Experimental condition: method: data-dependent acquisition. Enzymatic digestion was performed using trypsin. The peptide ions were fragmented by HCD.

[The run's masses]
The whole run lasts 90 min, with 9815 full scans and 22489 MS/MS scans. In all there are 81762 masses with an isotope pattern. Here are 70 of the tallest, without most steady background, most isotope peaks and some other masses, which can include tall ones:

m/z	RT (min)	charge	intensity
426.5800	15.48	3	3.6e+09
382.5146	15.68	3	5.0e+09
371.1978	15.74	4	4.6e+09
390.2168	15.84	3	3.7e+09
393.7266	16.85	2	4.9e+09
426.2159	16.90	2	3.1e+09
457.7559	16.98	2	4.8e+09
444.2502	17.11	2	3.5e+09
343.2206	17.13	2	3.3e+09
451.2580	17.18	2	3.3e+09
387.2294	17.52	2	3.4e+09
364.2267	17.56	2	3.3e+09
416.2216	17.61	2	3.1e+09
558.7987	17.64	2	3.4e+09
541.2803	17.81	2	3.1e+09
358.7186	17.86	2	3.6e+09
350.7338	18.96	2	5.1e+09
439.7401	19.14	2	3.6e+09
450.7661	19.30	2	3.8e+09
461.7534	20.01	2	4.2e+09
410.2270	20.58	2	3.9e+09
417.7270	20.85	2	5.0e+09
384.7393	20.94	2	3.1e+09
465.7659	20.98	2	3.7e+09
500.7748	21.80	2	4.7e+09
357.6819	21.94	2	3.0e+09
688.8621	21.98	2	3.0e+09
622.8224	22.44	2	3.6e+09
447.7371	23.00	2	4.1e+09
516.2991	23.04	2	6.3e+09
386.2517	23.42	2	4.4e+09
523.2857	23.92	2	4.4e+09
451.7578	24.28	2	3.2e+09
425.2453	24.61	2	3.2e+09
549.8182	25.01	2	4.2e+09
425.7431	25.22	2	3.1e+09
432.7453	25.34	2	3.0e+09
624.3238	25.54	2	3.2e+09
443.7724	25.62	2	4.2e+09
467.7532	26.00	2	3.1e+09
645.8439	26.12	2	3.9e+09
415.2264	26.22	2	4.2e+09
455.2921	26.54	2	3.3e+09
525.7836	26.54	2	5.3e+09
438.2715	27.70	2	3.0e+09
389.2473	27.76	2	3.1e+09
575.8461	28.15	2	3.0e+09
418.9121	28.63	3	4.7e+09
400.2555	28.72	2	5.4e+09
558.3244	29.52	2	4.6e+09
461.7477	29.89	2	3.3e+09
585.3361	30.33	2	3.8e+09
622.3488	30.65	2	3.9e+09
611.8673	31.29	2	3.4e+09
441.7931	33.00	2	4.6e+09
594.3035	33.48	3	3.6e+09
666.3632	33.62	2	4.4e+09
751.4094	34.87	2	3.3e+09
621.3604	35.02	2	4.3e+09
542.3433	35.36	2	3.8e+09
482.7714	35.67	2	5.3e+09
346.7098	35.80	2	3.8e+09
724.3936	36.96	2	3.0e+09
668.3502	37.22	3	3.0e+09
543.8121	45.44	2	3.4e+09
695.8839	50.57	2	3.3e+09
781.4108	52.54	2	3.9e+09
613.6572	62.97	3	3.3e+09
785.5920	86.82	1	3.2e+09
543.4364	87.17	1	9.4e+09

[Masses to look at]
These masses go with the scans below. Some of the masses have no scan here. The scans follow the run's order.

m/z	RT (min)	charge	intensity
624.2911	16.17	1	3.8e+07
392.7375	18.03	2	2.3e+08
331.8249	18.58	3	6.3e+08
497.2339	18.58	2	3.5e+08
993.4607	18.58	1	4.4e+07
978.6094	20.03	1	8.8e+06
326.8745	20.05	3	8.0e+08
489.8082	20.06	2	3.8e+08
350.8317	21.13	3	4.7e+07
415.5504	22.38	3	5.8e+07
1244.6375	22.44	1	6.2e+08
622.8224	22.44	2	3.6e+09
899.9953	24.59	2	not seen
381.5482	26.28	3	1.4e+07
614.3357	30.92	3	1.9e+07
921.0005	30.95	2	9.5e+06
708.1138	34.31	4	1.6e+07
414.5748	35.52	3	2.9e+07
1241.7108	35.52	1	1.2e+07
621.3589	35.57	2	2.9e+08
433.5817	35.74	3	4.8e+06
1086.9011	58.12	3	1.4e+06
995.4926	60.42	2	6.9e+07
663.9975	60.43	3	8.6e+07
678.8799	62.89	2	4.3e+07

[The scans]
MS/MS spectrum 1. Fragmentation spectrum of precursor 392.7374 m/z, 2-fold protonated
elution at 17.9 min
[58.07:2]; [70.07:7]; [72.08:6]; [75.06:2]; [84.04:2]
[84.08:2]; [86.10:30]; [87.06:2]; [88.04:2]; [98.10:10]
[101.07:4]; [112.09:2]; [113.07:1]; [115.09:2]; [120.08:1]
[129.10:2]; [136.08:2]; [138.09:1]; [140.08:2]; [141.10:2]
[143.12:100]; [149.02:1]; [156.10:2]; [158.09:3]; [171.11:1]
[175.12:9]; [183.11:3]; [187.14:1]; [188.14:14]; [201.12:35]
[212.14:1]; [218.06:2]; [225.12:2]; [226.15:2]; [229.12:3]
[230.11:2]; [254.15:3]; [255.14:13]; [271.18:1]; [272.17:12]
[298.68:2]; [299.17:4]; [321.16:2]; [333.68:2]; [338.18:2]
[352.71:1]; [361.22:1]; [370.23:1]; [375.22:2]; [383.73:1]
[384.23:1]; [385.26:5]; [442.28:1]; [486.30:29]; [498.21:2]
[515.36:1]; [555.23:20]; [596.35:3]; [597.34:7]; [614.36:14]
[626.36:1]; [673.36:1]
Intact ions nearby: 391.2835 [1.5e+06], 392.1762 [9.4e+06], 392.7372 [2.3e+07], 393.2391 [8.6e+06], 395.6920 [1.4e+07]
Leading candidate: [+57.0215]-LAGTLPR
Reliability: tentative
Other contenders: GLAGTPLR [speculative]
Another sequence also explains some of the peaks.
Interpreted peaks, assuming the first:
y_1 175.12
y_2 272.17
y_3 385.26
y_4 486.30
y_6 614.36
b_1 171.11
b_3 299.17
y_1-17 158.09
y_2-17 255.14
y_6-18 596.35
y_6-17 597.34
y_6-18^2+ 298.68
a_1 143.12
a_3 271.18
prec-18^2+ 383.73
prec-17^2+ 384.23
int AGT 230.11
P immonium 70.07
L/I immonium 86.10
R-17 immonium 112.09

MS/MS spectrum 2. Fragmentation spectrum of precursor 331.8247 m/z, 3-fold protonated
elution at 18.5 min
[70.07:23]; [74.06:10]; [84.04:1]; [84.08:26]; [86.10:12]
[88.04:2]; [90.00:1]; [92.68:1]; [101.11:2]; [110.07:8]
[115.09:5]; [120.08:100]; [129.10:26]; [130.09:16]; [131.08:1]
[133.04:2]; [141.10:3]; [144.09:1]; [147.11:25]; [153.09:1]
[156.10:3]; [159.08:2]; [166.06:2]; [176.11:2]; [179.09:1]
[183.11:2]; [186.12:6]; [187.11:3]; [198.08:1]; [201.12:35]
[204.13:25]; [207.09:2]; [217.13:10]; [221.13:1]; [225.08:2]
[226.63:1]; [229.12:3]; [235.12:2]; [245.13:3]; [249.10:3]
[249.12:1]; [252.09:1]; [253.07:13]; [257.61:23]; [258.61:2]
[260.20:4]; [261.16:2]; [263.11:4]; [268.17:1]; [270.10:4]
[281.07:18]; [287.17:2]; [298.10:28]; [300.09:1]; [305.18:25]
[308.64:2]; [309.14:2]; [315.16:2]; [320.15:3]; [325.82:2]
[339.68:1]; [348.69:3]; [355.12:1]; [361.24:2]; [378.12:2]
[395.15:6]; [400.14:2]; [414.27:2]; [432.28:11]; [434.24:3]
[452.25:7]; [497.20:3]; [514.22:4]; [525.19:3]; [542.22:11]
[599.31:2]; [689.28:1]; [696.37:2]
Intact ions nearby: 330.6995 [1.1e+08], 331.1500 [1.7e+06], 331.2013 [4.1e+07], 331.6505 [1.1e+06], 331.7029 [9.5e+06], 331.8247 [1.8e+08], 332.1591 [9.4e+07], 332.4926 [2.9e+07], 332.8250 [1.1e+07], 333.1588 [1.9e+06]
Leading candidate: C[+57.0215]HPFFTGK
Reliability: firm
Interpreted peaks:
y_1 147.11
y_1^2+ 74.06
y_2 204.13
y_3 305.18
y_3^2+ 153.09
y_4 452.25
y_4^2+ 226.63
y_5 599.31
y_6 696.37
y_6^2+ 348.69
b_2 298.10
b_3 395.15
b_3^2+ 198.08
b_4 542.22
b_5 689.28
y_1-18 129.10
y_1-17 130.09
y_2-18 186.12
y_2-17 187.11
y_3-18 287.17
y_3-18^2+ 144.09
y_4-18 434.24
y_6-18^2+ 339.68
a_1 133.04
a_2 270.10
a_4 514.22
prec-18^3+ 325.82
int TG-28 131.08
int TG 159.08
int PF-28 217.13
int FT-28 221.13
int PF 245.13
int FT 249.12
P immonium 70.07
K-17 immonium 84.08
K immonium 101.11
H immonium 110.07
F immonium 120.08

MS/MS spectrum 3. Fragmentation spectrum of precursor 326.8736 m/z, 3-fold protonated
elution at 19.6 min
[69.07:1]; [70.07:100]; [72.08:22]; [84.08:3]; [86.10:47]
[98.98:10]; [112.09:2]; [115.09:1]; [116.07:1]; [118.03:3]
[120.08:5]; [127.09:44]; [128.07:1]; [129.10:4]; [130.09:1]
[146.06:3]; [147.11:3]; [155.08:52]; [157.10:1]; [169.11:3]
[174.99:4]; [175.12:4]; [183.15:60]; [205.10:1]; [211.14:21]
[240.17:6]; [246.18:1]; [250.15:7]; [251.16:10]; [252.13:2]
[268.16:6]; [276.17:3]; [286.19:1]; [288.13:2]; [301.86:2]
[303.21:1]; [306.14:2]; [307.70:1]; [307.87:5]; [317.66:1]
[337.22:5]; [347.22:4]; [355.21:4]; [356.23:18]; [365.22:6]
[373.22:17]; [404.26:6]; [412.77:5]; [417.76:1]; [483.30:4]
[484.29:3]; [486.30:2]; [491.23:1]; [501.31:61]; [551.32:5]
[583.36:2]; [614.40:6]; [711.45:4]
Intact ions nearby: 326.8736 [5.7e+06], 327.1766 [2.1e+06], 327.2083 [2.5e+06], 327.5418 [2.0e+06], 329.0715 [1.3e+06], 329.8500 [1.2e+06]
Leading candidate: GPIPLPTRK
Reliability: firm
Interpreted peaks:
y_1 147.11
y_2 303.21
y_3 404.26
y_4 501.31
y_4^2+ 251.16
y_5 614.40
y_5^2+ 307.70
y_6 711.45
y_6^2+ 356.23
y_7^2+ 412.77
y_8^3+ 307.87
b_2 155.08
b_3 268.16
b_4 365.22
y_1-18 129.10
y_1-17 130.09
y_2-17 286.19
y_4-18 483.30
y_4-17 484.29
y_6-18^2+ 347.22
b_3-18 250.15
a_2 127.09
a_3 240.17
a_4 337.22
int PI-28 183.15
int PI 211.14
int PTR 355.21
P immonium 70.07
K-17 immonium 84.08
L/I immonium 86.10
R-17 immonium 112.09

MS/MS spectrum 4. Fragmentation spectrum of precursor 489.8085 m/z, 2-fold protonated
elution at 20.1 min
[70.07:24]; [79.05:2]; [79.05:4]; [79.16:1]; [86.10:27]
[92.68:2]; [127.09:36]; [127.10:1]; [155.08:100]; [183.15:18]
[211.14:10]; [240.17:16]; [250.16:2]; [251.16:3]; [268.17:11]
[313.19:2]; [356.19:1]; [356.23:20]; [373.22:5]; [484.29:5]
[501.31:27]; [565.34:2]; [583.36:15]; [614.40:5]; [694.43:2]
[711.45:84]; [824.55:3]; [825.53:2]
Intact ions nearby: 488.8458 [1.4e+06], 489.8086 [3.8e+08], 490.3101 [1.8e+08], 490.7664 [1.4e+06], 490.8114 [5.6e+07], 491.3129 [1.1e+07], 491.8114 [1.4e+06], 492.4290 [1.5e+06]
Same neutral mass as scan 3, in a different charge state. The peaks in common include scan 3's b_2, b_3, y_4, y_4^2+, y_5, y_6 and y_6^2+.
Leading candidate: GPIPLPTRK
Reliability: firm
Interpreted peaks:
y_4 501.31
y_4^2+ 251.16
y_5 614.40
y_6 711.45
y_6^2+ 356.23
b_2 155.08
b_3 268.17
y_4-17 484.29
y_6-17 694.43
b_3-18 250.16
a_2 127.09
a_3 240.17
int PI-28 183.15
int PI 211.14
int PLPTR 565.34
P immonium 70.07
L/I immonium 86.10

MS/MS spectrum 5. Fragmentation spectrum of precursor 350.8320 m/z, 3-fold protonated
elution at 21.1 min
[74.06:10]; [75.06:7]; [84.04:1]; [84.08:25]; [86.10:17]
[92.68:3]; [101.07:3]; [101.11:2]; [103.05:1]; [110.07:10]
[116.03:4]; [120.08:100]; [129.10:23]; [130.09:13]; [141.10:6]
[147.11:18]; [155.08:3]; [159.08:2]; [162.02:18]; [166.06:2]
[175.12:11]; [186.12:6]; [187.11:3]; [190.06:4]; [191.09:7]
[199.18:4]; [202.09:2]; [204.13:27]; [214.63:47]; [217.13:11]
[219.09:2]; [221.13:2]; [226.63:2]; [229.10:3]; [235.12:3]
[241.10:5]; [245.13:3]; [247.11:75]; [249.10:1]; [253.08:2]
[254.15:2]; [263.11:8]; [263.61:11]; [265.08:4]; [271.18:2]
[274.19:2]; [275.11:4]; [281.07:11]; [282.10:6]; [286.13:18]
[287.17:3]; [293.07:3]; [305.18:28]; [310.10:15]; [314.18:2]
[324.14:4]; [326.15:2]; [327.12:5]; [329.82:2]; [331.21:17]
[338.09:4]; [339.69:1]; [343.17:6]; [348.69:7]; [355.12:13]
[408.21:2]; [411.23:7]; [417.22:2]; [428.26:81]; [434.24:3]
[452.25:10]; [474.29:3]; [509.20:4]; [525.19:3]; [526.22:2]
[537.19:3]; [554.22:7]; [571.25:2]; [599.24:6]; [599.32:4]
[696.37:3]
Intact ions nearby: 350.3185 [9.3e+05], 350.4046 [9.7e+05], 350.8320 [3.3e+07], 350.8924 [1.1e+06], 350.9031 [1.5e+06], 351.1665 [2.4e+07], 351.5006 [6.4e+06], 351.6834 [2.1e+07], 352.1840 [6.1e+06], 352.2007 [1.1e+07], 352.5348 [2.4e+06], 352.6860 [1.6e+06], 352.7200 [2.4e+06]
Against scan 2, this peptide measures about 57.02 Da heavier. Recurring here: scan 2's y_1^2+, y_2, y_3, y_4, y_4^2+, y_5, y_6 and y_6^2+. Moved by the same mass: scan 2's b_2 to 355.12, b_4 to 599.24.
Leading candidate: [+57.0215]-C[+57.0215]HPFFTGK
Reliability: fair
Other contenders: C[+57.0215]H[+57.0215]PFFTGK [speculative]
Too few site-determining ions to place the modification firmly.
Interpreted peaks, assuming the first:
y_1 147.11
y_1^2+ 74.06
y_2 204.13
y_3 305.18
y_4 452.25
y_4^2+ 226.63
y_5 599.32
y_6 696.37
y_6^2+ 348.69
y_7^2+ 417.22
b_2 355.12
b_4 599.24
y_1-18 129.10
y_1-17 130.09
y_2-18 186.12
y_2-17 187.11
y_3-18 287.17
y_4-18 434.24
y_6-18^2+ 339.69
y_7-18^2+ 408.21
a_1 190.06
a_2 327.12
a_4 571.25
K-17 immonium 84.08
K immonium 101.11
H immonium 110.07
F immonium 120.08

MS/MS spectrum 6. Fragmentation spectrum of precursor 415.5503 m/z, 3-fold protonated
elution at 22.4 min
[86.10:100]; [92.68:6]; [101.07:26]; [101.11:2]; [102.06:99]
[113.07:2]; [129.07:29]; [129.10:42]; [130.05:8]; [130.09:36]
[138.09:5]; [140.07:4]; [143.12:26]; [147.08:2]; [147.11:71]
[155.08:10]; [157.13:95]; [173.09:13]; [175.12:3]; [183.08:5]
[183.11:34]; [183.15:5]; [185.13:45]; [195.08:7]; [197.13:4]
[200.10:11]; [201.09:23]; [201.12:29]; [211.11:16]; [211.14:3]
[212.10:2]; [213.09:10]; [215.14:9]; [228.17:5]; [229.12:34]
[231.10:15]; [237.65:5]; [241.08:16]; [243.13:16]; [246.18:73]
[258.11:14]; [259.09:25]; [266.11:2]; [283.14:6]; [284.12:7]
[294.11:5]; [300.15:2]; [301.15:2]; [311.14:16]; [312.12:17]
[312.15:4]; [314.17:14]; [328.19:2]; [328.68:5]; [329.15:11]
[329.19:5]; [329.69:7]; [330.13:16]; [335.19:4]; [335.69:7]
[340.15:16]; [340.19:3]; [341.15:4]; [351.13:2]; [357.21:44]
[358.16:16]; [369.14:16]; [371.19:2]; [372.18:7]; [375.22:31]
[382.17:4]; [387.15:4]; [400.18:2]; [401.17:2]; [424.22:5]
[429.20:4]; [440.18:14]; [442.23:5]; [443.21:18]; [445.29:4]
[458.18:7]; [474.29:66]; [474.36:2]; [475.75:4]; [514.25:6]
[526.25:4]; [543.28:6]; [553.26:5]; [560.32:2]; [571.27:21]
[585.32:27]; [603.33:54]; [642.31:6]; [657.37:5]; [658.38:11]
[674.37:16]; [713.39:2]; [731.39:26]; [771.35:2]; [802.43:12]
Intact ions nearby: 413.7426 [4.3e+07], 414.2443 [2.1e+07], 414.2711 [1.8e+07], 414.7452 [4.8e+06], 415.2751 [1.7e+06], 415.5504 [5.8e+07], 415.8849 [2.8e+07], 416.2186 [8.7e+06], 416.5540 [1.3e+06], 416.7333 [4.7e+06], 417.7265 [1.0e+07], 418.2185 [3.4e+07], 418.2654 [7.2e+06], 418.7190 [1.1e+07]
Leading candidate: ALEEAGAEVEVK
Reliability: firm
Interpreted peaks:
y_1 147.11
y_2 246.18
y_3 375.22
y_4 474.29
y_4^2+ 237.65
y_5 603.33
y_6 674.37
y_7 731.39
y_8 802.43
b_2 185.13
b_3 314.17
b_4 443.21
b_5 514.25
b_6 571.27
b_7 642.31
b_8 771.35
y_1-18 129.10
y_1-17 130.09
y_2-18 228.17
y_3-18 357.21
y_5-18 585.32
y_6-18^2+ 328.68
y_7-18 713.39
b_6-18 553.26
a_2 157.13
a_6 543.28
int AG-28 101.07
int AG 129.07
int EA-28 173.09
int EA-18 183.08
int AGA 200.10
int EA 201.09
int EV-28 201.12
int EV-18 211.11
int LE-28 215.14
int EV 229.12
int EE-28 231.10
int EE-18 241.08
int LE 243.13
int EAG 258.11
int EE 259.09
int AEV 300.15
int EEA-18 312.12
int VEV 328.19
int EAGA 329.15
int EEA 330.13
int EVE-18 340.15
int EVE 358.16
int LEE 372.18
int EEAG 387.15
int AEVE 429.20
L/I immonium 86.10
K immonium 101.11
E immonium 102.06

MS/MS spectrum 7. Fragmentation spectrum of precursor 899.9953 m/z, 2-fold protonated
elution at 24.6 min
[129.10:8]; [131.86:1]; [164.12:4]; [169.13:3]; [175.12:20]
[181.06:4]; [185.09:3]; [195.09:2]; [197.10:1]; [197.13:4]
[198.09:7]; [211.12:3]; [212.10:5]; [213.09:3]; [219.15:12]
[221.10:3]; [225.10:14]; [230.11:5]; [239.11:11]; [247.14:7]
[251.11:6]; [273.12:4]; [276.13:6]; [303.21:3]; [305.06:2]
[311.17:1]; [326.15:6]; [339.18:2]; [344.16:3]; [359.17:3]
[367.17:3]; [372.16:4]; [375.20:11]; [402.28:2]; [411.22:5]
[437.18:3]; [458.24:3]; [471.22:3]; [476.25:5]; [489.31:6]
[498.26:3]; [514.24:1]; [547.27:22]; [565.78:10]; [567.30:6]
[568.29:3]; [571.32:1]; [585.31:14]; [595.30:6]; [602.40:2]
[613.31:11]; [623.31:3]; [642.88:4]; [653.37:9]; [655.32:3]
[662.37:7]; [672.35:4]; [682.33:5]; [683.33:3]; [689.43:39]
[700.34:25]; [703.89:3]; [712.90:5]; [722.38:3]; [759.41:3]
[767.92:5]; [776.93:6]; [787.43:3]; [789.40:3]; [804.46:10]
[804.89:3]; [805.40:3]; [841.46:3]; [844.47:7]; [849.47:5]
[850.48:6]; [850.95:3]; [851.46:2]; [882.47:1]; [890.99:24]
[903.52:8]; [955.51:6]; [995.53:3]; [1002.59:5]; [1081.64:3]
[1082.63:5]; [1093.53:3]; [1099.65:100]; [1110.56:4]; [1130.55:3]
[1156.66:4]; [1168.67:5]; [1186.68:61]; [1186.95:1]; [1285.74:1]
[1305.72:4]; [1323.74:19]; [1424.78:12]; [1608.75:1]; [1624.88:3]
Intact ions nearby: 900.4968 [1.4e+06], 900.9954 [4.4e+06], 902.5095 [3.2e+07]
Leading candidate: VFQTHSPVVDSISVKR
Reliability: firm
Interpreted peaks:
y_1 175.12
y_2 303.21
y_3 402.28
y_4 489.31
y_5 602.40
y_6 689.43
y_7 804.46
y_8 903.52
y_9 1002.59
y_10 1099.65
y_11 1186.68
y_12 1323.74
y_12^2+ 662.37
y_13 1424.78
y_13^2+ 712.90
y_14^2+ 776.93
b_2 247.14
b_3 375.20
b_4 476.25
b_5 613.31
b_6 700.34
b_9 995.53
b_10 1110.56
y_7-17 787.43
y_10-18 1081.64
y_11-18 1168.67
y_12-18 1305.72
y_12-18^2+ 653.37
y_13-18^2+ 703.89
y_14-18^2+ 767.92
y_15-18^2+ 841.46
b_4-18 458.24
b_5-18 595.30
b_6-18 682.33
b_10-17 1093.53
b_10-17^2+ 547.27
a_2 219.15
a_5 585.31
prec-18^2+ 890.99
int PV-28 169.13
int SP 185.09
int HS-28 197.10
int PV 197.13
int TH-28 211.12
int QT-18 212.10
int TH-18 221.10
int HS 225.10
int QT 230.11
int TH 239.11
int FQ 276.13
int THS 326.15
int QTH 367.17
int PVVD 411.22
int PVVDS 498.26
int FQTH 514.24

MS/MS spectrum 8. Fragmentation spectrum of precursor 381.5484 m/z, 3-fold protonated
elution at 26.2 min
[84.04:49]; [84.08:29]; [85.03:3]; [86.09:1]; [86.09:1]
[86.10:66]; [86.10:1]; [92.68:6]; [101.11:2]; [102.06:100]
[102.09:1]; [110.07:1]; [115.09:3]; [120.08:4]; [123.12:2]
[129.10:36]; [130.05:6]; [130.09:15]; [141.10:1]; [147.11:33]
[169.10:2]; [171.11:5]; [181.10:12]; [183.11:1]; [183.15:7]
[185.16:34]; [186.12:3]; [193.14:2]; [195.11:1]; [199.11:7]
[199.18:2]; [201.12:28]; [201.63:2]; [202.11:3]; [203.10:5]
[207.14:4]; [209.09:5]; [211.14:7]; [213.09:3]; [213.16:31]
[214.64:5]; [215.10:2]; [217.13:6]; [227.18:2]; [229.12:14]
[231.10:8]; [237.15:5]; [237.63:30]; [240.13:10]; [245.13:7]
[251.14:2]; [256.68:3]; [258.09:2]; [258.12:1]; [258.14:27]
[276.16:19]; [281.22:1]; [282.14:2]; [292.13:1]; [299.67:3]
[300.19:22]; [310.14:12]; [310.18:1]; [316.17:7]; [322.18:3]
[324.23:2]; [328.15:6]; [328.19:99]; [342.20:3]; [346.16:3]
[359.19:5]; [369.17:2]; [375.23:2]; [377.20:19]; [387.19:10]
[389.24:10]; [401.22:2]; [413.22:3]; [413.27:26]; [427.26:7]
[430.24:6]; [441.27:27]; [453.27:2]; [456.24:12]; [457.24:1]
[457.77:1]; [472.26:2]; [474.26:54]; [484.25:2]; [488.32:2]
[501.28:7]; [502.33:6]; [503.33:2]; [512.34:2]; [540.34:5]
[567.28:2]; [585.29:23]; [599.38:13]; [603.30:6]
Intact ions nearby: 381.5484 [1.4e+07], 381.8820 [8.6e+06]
Leading candidate: LVDIVEPTEK
Reliability: firm
Interpreted peaks:
y_1 147.11
y_2 276.16
y_3 377.20
y_4 474.26
y_4^2+ 237.63
y_5 603.30
b_2 213.16
b_3 328.19
b_4 441.27
b_5 540.34
y_1-18 129.10
y_1-17 130.09
y_2-18 258.14
y_3-18 359.19
y_4-18 456.24
y_4-17^2+ 229.12
y_5-18 585.29
b_3-18 310.18
a_2 185.16
a_3 300.19
a_4 413.27
a_5 512.34
int PT-28 171.11
int PT-18 181.10
int PT 199.11
int TE-28 203.10
int TE-18 213.09
int VD 215.10
int TE 231.10
int EPT-18 310.14
int EPT 328.15
int IVE 342.20
int VDIV 427.26
E-18 immonium 84.04
K-17 immonium 84.08
L/I immonium 86.10
K immonium 101.11
E immonium 102.06

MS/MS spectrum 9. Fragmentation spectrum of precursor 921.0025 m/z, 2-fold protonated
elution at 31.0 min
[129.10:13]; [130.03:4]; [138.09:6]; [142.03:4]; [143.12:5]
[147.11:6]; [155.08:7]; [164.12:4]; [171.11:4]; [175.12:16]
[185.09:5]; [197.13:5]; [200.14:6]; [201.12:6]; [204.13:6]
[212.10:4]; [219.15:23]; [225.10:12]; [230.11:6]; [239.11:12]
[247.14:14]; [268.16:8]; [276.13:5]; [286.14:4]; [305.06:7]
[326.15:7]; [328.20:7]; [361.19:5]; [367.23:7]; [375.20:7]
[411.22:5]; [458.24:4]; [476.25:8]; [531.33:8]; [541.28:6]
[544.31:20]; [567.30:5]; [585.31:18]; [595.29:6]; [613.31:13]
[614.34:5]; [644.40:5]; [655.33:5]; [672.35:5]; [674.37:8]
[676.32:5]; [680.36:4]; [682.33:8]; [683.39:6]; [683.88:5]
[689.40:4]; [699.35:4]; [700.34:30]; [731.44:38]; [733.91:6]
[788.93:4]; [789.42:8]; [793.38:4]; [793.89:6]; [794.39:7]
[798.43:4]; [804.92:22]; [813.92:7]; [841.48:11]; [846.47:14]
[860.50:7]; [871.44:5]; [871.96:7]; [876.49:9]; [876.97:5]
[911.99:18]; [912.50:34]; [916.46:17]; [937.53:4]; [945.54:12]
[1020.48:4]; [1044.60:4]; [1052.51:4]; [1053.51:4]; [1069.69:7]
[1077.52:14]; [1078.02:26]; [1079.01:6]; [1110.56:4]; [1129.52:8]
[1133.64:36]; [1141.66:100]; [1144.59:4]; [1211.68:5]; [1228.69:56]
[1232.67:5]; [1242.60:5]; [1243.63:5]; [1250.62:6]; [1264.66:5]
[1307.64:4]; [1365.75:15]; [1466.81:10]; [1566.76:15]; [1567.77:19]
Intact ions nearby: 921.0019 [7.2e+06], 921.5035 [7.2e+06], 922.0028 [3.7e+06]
Against scan 7, this peptide measures about 42.01 Da heavier. Recurring here: that scan's b_2, b_3, b_4, b_5, b_6, b_10 and y_1. Shifted by that mass: scan 7's y_4 to 531.33, y_5 to 644.40, y_6 to 731.44, y_7 to 846.47, y_8 to 945.54.
Leading candidate: VFQTHSPVVDSISVK[+42.0106]R
Reliability: good
Interpreted peaks:
y_1 175.12
y_4 531.33
y_5 644.40
y_6 731.44
y_7 846.47
y_8 945.54
y_9 1044.60
y_10 1141.66
y_11 1228.69
y_12 1365.75
y_12^2+ 683.39
y_13 1466.81
y_13^2+ 733.91
b_2 247.14
b_3 375.20
b_4 476.25
b_5 613.31
b_6 700.34
b_10 1110.56
b_13^2+ 699.35
y_2-17 328.20
y_11-17 1211.68
y_12-18^2+ 674.37
y_14-18^2+ 788.93
y_14-17^2+ 789.42
b_4-18 458.24
b_5-18 595.29
b_6-18 682.33
a_2 219.15
a_5 585.31
a_6 672.35
prec-18^2+ 911.99
prec-17^2+ 912.50
int SP 185.09
int PV 197.13
int SI 201.12
int QT-18 212.10
int HS 225.10
int QT 230.11
int TH 239.11
int FQ 276.13
int THS 326.15
int PVVD 411.22
K(ac) immonium 143.12

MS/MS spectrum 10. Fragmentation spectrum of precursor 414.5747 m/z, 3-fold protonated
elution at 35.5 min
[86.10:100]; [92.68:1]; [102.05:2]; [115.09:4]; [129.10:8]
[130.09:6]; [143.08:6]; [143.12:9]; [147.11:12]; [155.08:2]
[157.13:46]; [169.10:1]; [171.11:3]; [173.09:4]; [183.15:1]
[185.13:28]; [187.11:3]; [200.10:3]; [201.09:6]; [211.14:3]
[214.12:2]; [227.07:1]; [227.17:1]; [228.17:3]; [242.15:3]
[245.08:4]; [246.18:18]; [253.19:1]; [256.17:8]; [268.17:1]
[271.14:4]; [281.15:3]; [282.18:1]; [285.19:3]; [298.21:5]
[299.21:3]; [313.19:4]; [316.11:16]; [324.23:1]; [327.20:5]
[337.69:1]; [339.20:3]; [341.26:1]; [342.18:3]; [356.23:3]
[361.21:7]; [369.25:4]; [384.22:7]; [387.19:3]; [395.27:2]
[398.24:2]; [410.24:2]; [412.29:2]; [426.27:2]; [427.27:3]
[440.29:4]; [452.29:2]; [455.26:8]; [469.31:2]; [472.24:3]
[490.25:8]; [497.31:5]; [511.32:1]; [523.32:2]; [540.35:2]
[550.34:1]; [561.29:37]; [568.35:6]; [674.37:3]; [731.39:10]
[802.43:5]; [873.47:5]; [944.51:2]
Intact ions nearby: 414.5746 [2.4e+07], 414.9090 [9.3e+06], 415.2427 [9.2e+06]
Leading candidate: AILAAAGIAEDVK
Reliability: firm
Interpreted peaks:
y_1 147.11
y_2 246.18
y_3 361.21
y_4 490.25
y_5 561.29
y_5^2+ 281.15
y_6 674.37
y_6^2+ 337.69
y_7 731.39
y_8 802.43
y_9 873.47
y_10 944.51
b_2 185.13
b_3 298.21
b_4 369.25
b_5 440.29
b_6 511.32
b_7 568.35
y_1-18 129.10
y_1-17 130.09
y_2-18 228.17
y_4-18 472.24
b_7-18 550.34
a_2 157.13
a_4 341.26
a_5 412.29
a_7 540.35
int AA-28 115.09
int AA 143.08
int GI-28 143.12
int GI 171.11
int AE-28 173.09
int AAG 200.10
int AE 201.09
int AAA 214.12
int ED-18 227.07
int IL 227.17
int AGI 242.15
int ED 245.08
int LAA 256.17
int AAAG 271.14
int AAGI 313.19
int AED 316.11
int LAAA 327.20
L/I immonium 86.10
E immonium 102.05

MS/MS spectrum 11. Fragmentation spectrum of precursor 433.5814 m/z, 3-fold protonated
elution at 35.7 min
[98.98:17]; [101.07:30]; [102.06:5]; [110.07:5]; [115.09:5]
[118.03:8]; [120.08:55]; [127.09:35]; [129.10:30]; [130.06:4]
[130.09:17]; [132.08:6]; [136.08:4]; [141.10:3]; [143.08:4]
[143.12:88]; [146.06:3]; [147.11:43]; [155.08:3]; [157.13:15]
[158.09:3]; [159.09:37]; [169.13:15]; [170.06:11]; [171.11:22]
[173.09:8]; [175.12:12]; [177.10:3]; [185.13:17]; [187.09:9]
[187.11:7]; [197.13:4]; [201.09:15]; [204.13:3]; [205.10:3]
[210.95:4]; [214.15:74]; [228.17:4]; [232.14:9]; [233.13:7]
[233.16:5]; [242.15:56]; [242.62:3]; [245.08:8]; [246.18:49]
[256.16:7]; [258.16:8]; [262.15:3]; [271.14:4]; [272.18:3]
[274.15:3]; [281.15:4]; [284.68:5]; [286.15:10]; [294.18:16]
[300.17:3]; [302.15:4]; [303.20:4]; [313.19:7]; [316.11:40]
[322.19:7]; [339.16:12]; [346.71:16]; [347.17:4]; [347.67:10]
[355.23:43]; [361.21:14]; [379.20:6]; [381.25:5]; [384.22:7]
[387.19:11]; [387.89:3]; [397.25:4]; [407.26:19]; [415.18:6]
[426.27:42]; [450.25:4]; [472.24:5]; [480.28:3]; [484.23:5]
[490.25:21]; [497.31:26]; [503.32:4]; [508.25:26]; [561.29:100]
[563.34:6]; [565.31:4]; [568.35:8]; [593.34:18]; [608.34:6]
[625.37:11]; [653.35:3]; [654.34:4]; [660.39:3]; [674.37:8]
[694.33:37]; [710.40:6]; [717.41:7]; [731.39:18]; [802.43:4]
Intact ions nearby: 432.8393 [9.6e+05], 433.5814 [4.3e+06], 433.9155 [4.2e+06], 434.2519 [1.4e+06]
Against scan 10, this peptide measures about 57.02 Da heavier. The peaks in common include that scan's y_2, y_3, y_4, y_5, y_5^2+, y_6, y_7 and y_8. Moved by the same mass: scan 10's b_2 to 242.15, b_3 to 355.23, b_4 to 426.27, b_5 to 497.31, b_6 to 568.35.
Leading candidate: [+57.0215]-AILAAAGIAEDVK
Reliability: fair
Interpreted peaks:
y_1 147.11
y_2 246.18
y_3 361.21
y_4 490.25
y_5 561.29
y_5^2+ 281.15
y_6 674.37
y_7 731.39
y_8 802.43
b_2 242.15
b_3 355.23
b_4 426.27
b_5 497.31
b_6 568.35
b_7 625.37
y_1-18 129.10
y_1-17 130.09
y_2-18 228.17
y_4-18 472.24
a_1 101.07
a_2 214.15
int LAA 256.16
int AAAG 271.14
int AAGI 313.19
int AED 316.11
int AEDV 415.18
E immonium 102.06

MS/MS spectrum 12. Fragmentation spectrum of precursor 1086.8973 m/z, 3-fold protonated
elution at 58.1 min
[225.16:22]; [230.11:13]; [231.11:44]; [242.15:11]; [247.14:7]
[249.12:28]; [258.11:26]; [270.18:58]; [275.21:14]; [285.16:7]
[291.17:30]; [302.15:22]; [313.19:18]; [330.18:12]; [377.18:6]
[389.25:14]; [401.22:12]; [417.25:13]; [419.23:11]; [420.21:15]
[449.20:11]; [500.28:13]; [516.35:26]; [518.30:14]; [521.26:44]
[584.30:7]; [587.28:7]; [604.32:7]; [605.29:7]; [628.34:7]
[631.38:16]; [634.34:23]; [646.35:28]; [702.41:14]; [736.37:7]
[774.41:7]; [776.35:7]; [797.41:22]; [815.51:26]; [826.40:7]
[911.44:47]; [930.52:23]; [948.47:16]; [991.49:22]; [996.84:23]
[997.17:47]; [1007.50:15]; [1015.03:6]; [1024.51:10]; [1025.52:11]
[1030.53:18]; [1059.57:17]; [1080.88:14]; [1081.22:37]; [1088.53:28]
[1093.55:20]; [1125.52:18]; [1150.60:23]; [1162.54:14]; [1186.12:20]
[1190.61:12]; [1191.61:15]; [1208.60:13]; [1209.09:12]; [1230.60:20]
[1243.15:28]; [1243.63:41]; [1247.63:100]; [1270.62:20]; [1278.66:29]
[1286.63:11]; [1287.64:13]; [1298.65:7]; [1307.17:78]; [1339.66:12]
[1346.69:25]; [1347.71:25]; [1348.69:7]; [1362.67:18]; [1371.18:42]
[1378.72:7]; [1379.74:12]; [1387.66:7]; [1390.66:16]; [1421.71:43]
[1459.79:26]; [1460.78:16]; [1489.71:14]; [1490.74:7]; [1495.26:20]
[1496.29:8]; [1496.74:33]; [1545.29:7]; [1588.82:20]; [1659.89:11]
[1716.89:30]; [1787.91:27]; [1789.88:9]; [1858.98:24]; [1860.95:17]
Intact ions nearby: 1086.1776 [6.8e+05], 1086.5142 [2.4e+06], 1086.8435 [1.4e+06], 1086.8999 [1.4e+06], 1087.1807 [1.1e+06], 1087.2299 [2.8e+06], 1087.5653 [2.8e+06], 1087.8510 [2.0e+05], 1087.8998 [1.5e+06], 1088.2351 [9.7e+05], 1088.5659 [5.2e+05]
Leading candidate: VAVFTQGANAEAAK[+42.0106]AAGAELVGMEDLADQIKK
Reliability: good
Interpreted peaks:
y_2 275.21
y_4 516.35
y_5 631.38
y_6 702.41
y_7 815.51
y_8 930.52
y_9 1059.57
y_10 1190.61
y_11 1247.63
y_12 1346.69
y_13 1459.79
y_14 1588.82
y_15 1659.89
y_16 1716.89
y_17 1787.91
y_18 1858.98
y_19^2+ 1015.03
y_22^2+ 1150.60
y_23^2+ 1186.12
y_24^2+ 1243.15
y_25^2+ 1278.66
y_26^2+ 1307.17
y_27^2+ 1371.18
y_28^2+ 1421.71
y_29^2+ 1495.26
y_29^3+ 997.17
b_3 270.18
b_4 417.25
b_5 518.30
b_6 646.35
b_8 774.41
b_11 1088.53
b_13 1230.60
b_15^2+ 736.37
y_10-17^2+ 587.28
y_26-17^2+ 1298.65
y_27-17^2+ 1362.67
b_5-18 500.28
b_6-18 628.34
b_20-17^2+ 948.47
b_26-17^2+ 1270.62
a_4 389.25
prec-18^3+ 1080.88
prec-17^3+ 1081.22
int TQ 230.11
int FT-18 231.11
int AK[+42.0106] 242.15
int VF 247.14
int FT 249.12
int GAE 258.11
int AAK[+42.0106] 313.19
int FTQ 377.18
int AVFT 419.23
y_10 iso1 1191.61

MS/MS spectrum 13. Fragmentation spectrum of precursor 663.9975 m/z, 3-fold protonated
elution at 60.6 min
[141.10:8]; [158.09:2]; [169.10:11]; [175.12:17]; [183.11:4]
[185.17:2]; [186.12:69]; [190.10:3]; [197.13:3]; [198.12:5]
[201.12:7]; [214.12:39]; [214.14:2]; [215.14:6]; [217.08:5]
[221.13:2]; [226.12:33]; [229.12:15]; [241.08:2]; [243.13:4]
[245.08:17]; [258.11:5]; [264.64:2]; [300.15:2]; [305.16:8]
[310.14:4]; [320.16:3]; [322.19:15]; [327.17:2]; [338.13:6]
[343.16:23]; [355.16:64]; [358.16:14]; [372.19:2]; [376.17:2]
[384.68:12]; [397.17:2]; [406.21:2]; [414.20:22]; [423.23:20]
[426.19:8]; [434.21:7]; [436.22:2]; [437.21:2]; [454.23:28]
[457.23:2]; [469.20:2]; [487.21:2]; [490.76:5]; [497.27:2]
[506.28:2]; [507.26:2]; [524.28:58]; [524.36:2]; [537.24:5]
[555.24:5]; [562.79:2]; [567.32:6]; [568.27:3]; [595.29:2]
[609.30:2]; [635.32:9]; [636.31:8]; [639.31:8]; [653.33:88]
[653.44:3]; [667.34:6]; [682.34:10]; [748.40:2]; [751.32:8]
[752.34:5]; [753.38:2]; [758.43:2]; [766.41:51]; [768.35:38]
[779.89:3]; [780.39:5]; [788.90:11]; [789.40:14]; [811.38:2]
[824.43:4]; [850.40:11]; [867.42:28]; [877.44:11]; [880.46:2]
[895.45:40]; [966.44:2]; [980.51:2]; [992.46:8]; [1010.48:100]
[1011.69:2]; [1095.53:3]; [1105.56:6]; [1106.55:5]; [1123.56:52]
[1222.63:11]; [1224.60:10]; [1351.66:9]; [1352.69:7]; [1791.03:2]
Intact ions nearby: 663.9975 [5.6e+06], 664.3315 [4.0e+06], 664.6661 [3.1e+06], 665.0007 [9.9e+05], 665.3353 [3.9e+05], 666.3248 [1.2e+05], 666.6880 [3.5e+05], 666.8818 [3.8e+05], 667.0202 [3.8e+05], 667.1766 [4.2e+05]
Leading candidate: NVEAPQEVIDELETTFR
Reliability: firm
Interpreted peaks:
y_1 175.12
y_2 322.19
y_3 423.23
y_4 524.28
y_5 653.33
y_5^2+ 327.17
y_6 766.41
y_7 895.45
y_8 1010.48
y_9 1123.56
y_10 1222.63
y_13^2+ 788.90
b_2 214.12
b_3 343.16
b_4 414.20
b_6 639.31
b_7 768.35
b_8 867.42
b_9 980.51
b_10 1095.53
y_1-17 158.09
y_2-17 305.16
y_3-17 406.21
y_4-18 506.28
y_4-17 507.26
y_5-18 635.32
y_6-18 748.40
y_7-18 877.44
y_8-18 992.46
y_9-18 1105.56
y_13-18^2+ 779.89
y_13-17^2+ 780.39
b_4-17 397.17
b_7-17 751.32
b_8-17 850.40
a_2 186.12
int AP-28 141.10
int AP 169.10
int PQ-28 198.12
int VE-28 201.12
int EL-28 215.14
int DE-28 217.08
int PQ 226.12
int VE 229.12
int EL 243.13
int DE 245.08
int QE 258.11
int VEA 300.15
int PQE 355.16
int IDE 358.16
int PQEV 454.23
int DELE 487.21
int PQEVI 567.32
int PQEVID 682.34
y_13^2+ iso1 789.40

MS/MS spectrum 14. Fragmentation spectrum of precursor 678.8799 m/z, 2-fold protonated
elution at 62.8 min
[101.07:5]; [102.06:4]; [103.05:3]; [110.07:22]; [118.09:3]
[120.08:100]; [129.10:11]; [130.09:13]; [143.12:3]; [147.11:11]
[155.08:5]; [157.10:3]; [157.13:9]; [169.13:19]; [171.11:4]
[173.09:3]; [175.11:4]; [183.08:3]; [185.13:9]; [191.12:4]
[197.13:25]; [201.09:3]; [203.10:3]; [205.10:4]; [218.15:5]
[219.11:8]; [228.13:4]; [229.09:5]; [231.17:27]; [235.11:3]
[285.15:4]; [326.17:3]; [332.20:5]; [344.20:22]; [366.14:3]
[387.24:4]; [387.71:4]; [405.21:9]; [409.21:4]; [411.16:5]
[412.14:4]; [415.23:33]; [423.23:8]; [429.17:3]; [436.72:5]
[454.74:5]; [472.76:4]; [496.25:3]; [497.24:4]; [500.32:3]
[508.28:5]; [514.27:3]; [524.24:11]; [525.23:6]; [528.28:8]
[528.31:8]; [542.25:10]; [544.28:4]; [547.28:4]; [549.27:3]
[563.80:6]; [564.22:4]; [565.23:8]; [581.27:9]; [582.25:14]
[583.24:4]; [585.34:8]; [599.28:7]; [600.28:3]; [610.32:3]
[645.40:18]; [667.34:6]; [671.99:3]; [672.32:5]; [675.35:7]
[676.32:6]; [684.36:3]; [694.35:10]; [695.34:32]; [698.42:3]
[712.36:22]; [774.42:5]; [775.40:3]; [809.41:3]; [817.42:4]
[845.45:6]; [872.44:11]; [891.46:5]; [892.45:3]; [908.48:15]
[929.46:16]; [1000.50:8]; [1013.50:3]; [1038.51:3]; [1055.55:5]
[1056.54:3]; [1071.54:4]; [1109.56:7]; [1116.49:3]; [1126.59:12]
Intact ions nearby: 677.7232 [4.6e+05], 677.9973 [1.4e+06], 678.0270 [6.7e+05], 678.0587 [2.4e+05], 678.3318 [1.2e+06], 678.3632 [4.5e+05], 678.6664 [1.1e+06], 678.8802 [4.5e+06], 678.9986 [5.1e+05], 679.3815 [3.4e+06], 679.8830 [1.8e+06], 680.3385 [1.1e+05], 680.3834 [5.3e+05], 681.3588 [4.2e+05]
Leading candidate: EANNLGIPVFAIV
Reliability: firm
Interpreted peaks:
y_1 118.09
y_2 231.17
y_6 645.40
b_2 201.09
b_4 429.17
b_5 542.25
b_6 599.28
b_7 712.36
b_8 809.41
b_9 908.48
b_10 1055.55
b_11 1126.59
b_2-18 183.08
b_4-18 411.16
b_4-17 412.14
b_5-18 524.24
b_5-17 525.23
b_6-18 581.27
b_6-17 582.25
b_7-18 694.35
b_7-17 695.34
b_9-17 891.46
b_10-17 1038.51
b_11-17 1109.56
a_1 102.06
a_2 173.09
a_7 684.36
int LG-28 143.12
int AI-28 157.13
int PV-28 169.13
int LG 171.11
int AI 185.13
int FA-28 191.12
int PV 197.13
int FA 219.11
int NL 228.13
int NN 229.09
int NLG 285.15
int FAI 332.20
int PVF 344.20
int PVFA 415.23
int PVFAI 528.31
F immonium 120.08

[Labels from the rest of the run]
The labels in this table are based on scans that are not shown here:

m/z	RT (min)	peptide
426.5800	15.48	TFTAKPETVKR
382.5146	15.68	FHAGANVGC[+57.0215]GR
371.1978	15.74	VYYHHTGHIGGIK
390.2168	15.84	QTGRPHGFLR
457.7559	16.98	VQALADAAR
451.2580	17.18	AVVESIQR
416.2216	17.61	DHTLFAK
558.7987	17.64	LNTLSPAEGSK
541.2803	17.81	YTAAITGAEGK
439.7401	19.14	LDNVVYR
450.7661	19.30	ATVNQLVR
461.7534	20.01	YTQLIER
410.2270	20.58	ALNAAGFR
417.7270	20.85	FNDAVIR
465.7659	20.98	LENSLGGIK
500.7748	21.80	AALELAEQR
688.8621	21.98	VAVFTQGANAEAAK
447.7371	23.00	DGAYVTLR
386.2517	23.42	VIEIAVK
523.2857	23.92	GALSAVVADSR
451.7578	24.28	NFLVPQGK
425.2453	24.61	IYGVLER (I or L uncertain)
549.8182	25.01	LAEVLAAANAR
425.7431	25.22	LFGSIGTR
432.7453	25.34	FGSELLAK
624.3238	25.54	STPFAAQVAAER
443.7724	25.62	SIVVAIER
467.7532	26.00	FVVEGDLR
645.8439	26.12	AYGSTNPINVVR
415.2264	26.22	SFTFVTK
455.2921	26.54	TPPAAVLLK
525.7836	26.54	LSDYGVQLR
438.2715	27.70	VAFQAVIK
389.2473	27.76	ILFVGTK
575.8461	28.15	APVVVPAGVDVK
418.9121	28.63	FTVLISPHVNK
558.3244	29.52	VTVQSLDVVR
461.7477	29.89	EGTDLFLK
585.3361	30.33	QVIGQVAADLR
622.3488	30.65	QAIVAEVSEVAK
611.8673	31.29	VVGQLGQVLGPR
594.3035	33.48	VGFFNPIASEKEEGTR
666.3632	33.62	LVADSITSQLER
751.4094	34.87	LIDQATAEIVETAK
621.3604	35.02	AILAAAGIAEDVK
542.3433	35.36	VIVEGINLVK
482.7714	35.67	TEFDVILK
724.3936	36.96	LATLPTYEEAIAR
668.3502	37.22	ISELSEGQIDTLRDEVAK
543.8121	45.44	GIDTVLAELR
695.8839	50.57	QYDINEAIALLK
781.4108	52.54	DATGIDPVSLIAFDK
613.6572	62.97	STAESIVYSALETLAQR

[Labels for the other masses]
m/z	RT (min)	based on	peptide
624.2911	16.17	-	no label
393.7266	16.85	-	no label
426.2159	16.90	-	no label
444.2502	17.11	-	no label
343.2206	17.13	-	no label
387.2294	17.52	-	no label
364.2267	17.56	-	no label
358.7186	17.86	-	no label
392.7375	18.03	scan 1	[+57.0215]-LAGTLPR (uncertain)
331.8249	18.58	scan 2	C[+57.0215]HPFFTGK
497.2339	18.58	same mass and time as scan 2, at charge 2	C[+57.0215]HPFFTGK
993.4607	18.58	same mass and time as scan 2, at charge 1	C[+57.0215]HPFFTGK
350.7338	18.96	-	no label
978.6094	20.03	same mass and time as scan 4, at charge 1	GPIPLPTRK
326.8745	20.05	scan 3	GPIPLPTRK
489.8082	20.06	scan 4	GPIPLPTRK
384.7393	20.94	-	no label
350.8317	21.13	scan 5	[+57.0215]-C[+57.0215]HPFFTGK (site uncertain)
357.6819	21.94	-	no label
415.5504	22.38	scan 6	ALEEAGAEVEVK
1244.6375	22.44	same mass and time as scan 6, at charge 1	ALEEAGAEVEVK
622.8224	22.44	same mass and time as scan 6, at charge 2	ALEEAGAEVEVK
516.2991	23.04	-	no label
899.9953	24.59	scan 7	VFQTHSPVVDSISVKR
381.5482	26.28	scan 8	LVDIVEPTEK
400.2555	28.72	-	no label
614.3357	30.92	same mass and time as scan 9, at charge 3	VFQTHSPVVDSISVK[+42.0106]R
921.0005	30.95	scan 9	VFQTHSPVVDSISVK[+42.0106]R
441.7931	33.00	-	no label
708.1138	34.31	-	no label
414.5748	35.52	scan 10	AILAAAGIAEDVK
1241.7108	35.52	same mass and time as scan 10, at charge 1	AILAAAGIAEDVK
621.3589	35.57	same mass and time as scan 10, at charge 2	AILAAAGIAEDVK
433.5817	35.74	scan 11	[+57.0215]-AILAAAGIAEDVK (uncertain)
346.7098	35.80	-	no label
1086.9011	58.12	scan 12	VAVFTQGANAEAAK[+42.0106]AAGAELVGMEDLADQIKK
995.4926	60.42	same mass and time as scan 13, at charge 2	NVEAPQEVIDELETTFR
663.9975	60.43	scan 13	NVEAPQEVIDELETTFR
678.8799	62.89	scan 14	EANNLGIPVFAIV
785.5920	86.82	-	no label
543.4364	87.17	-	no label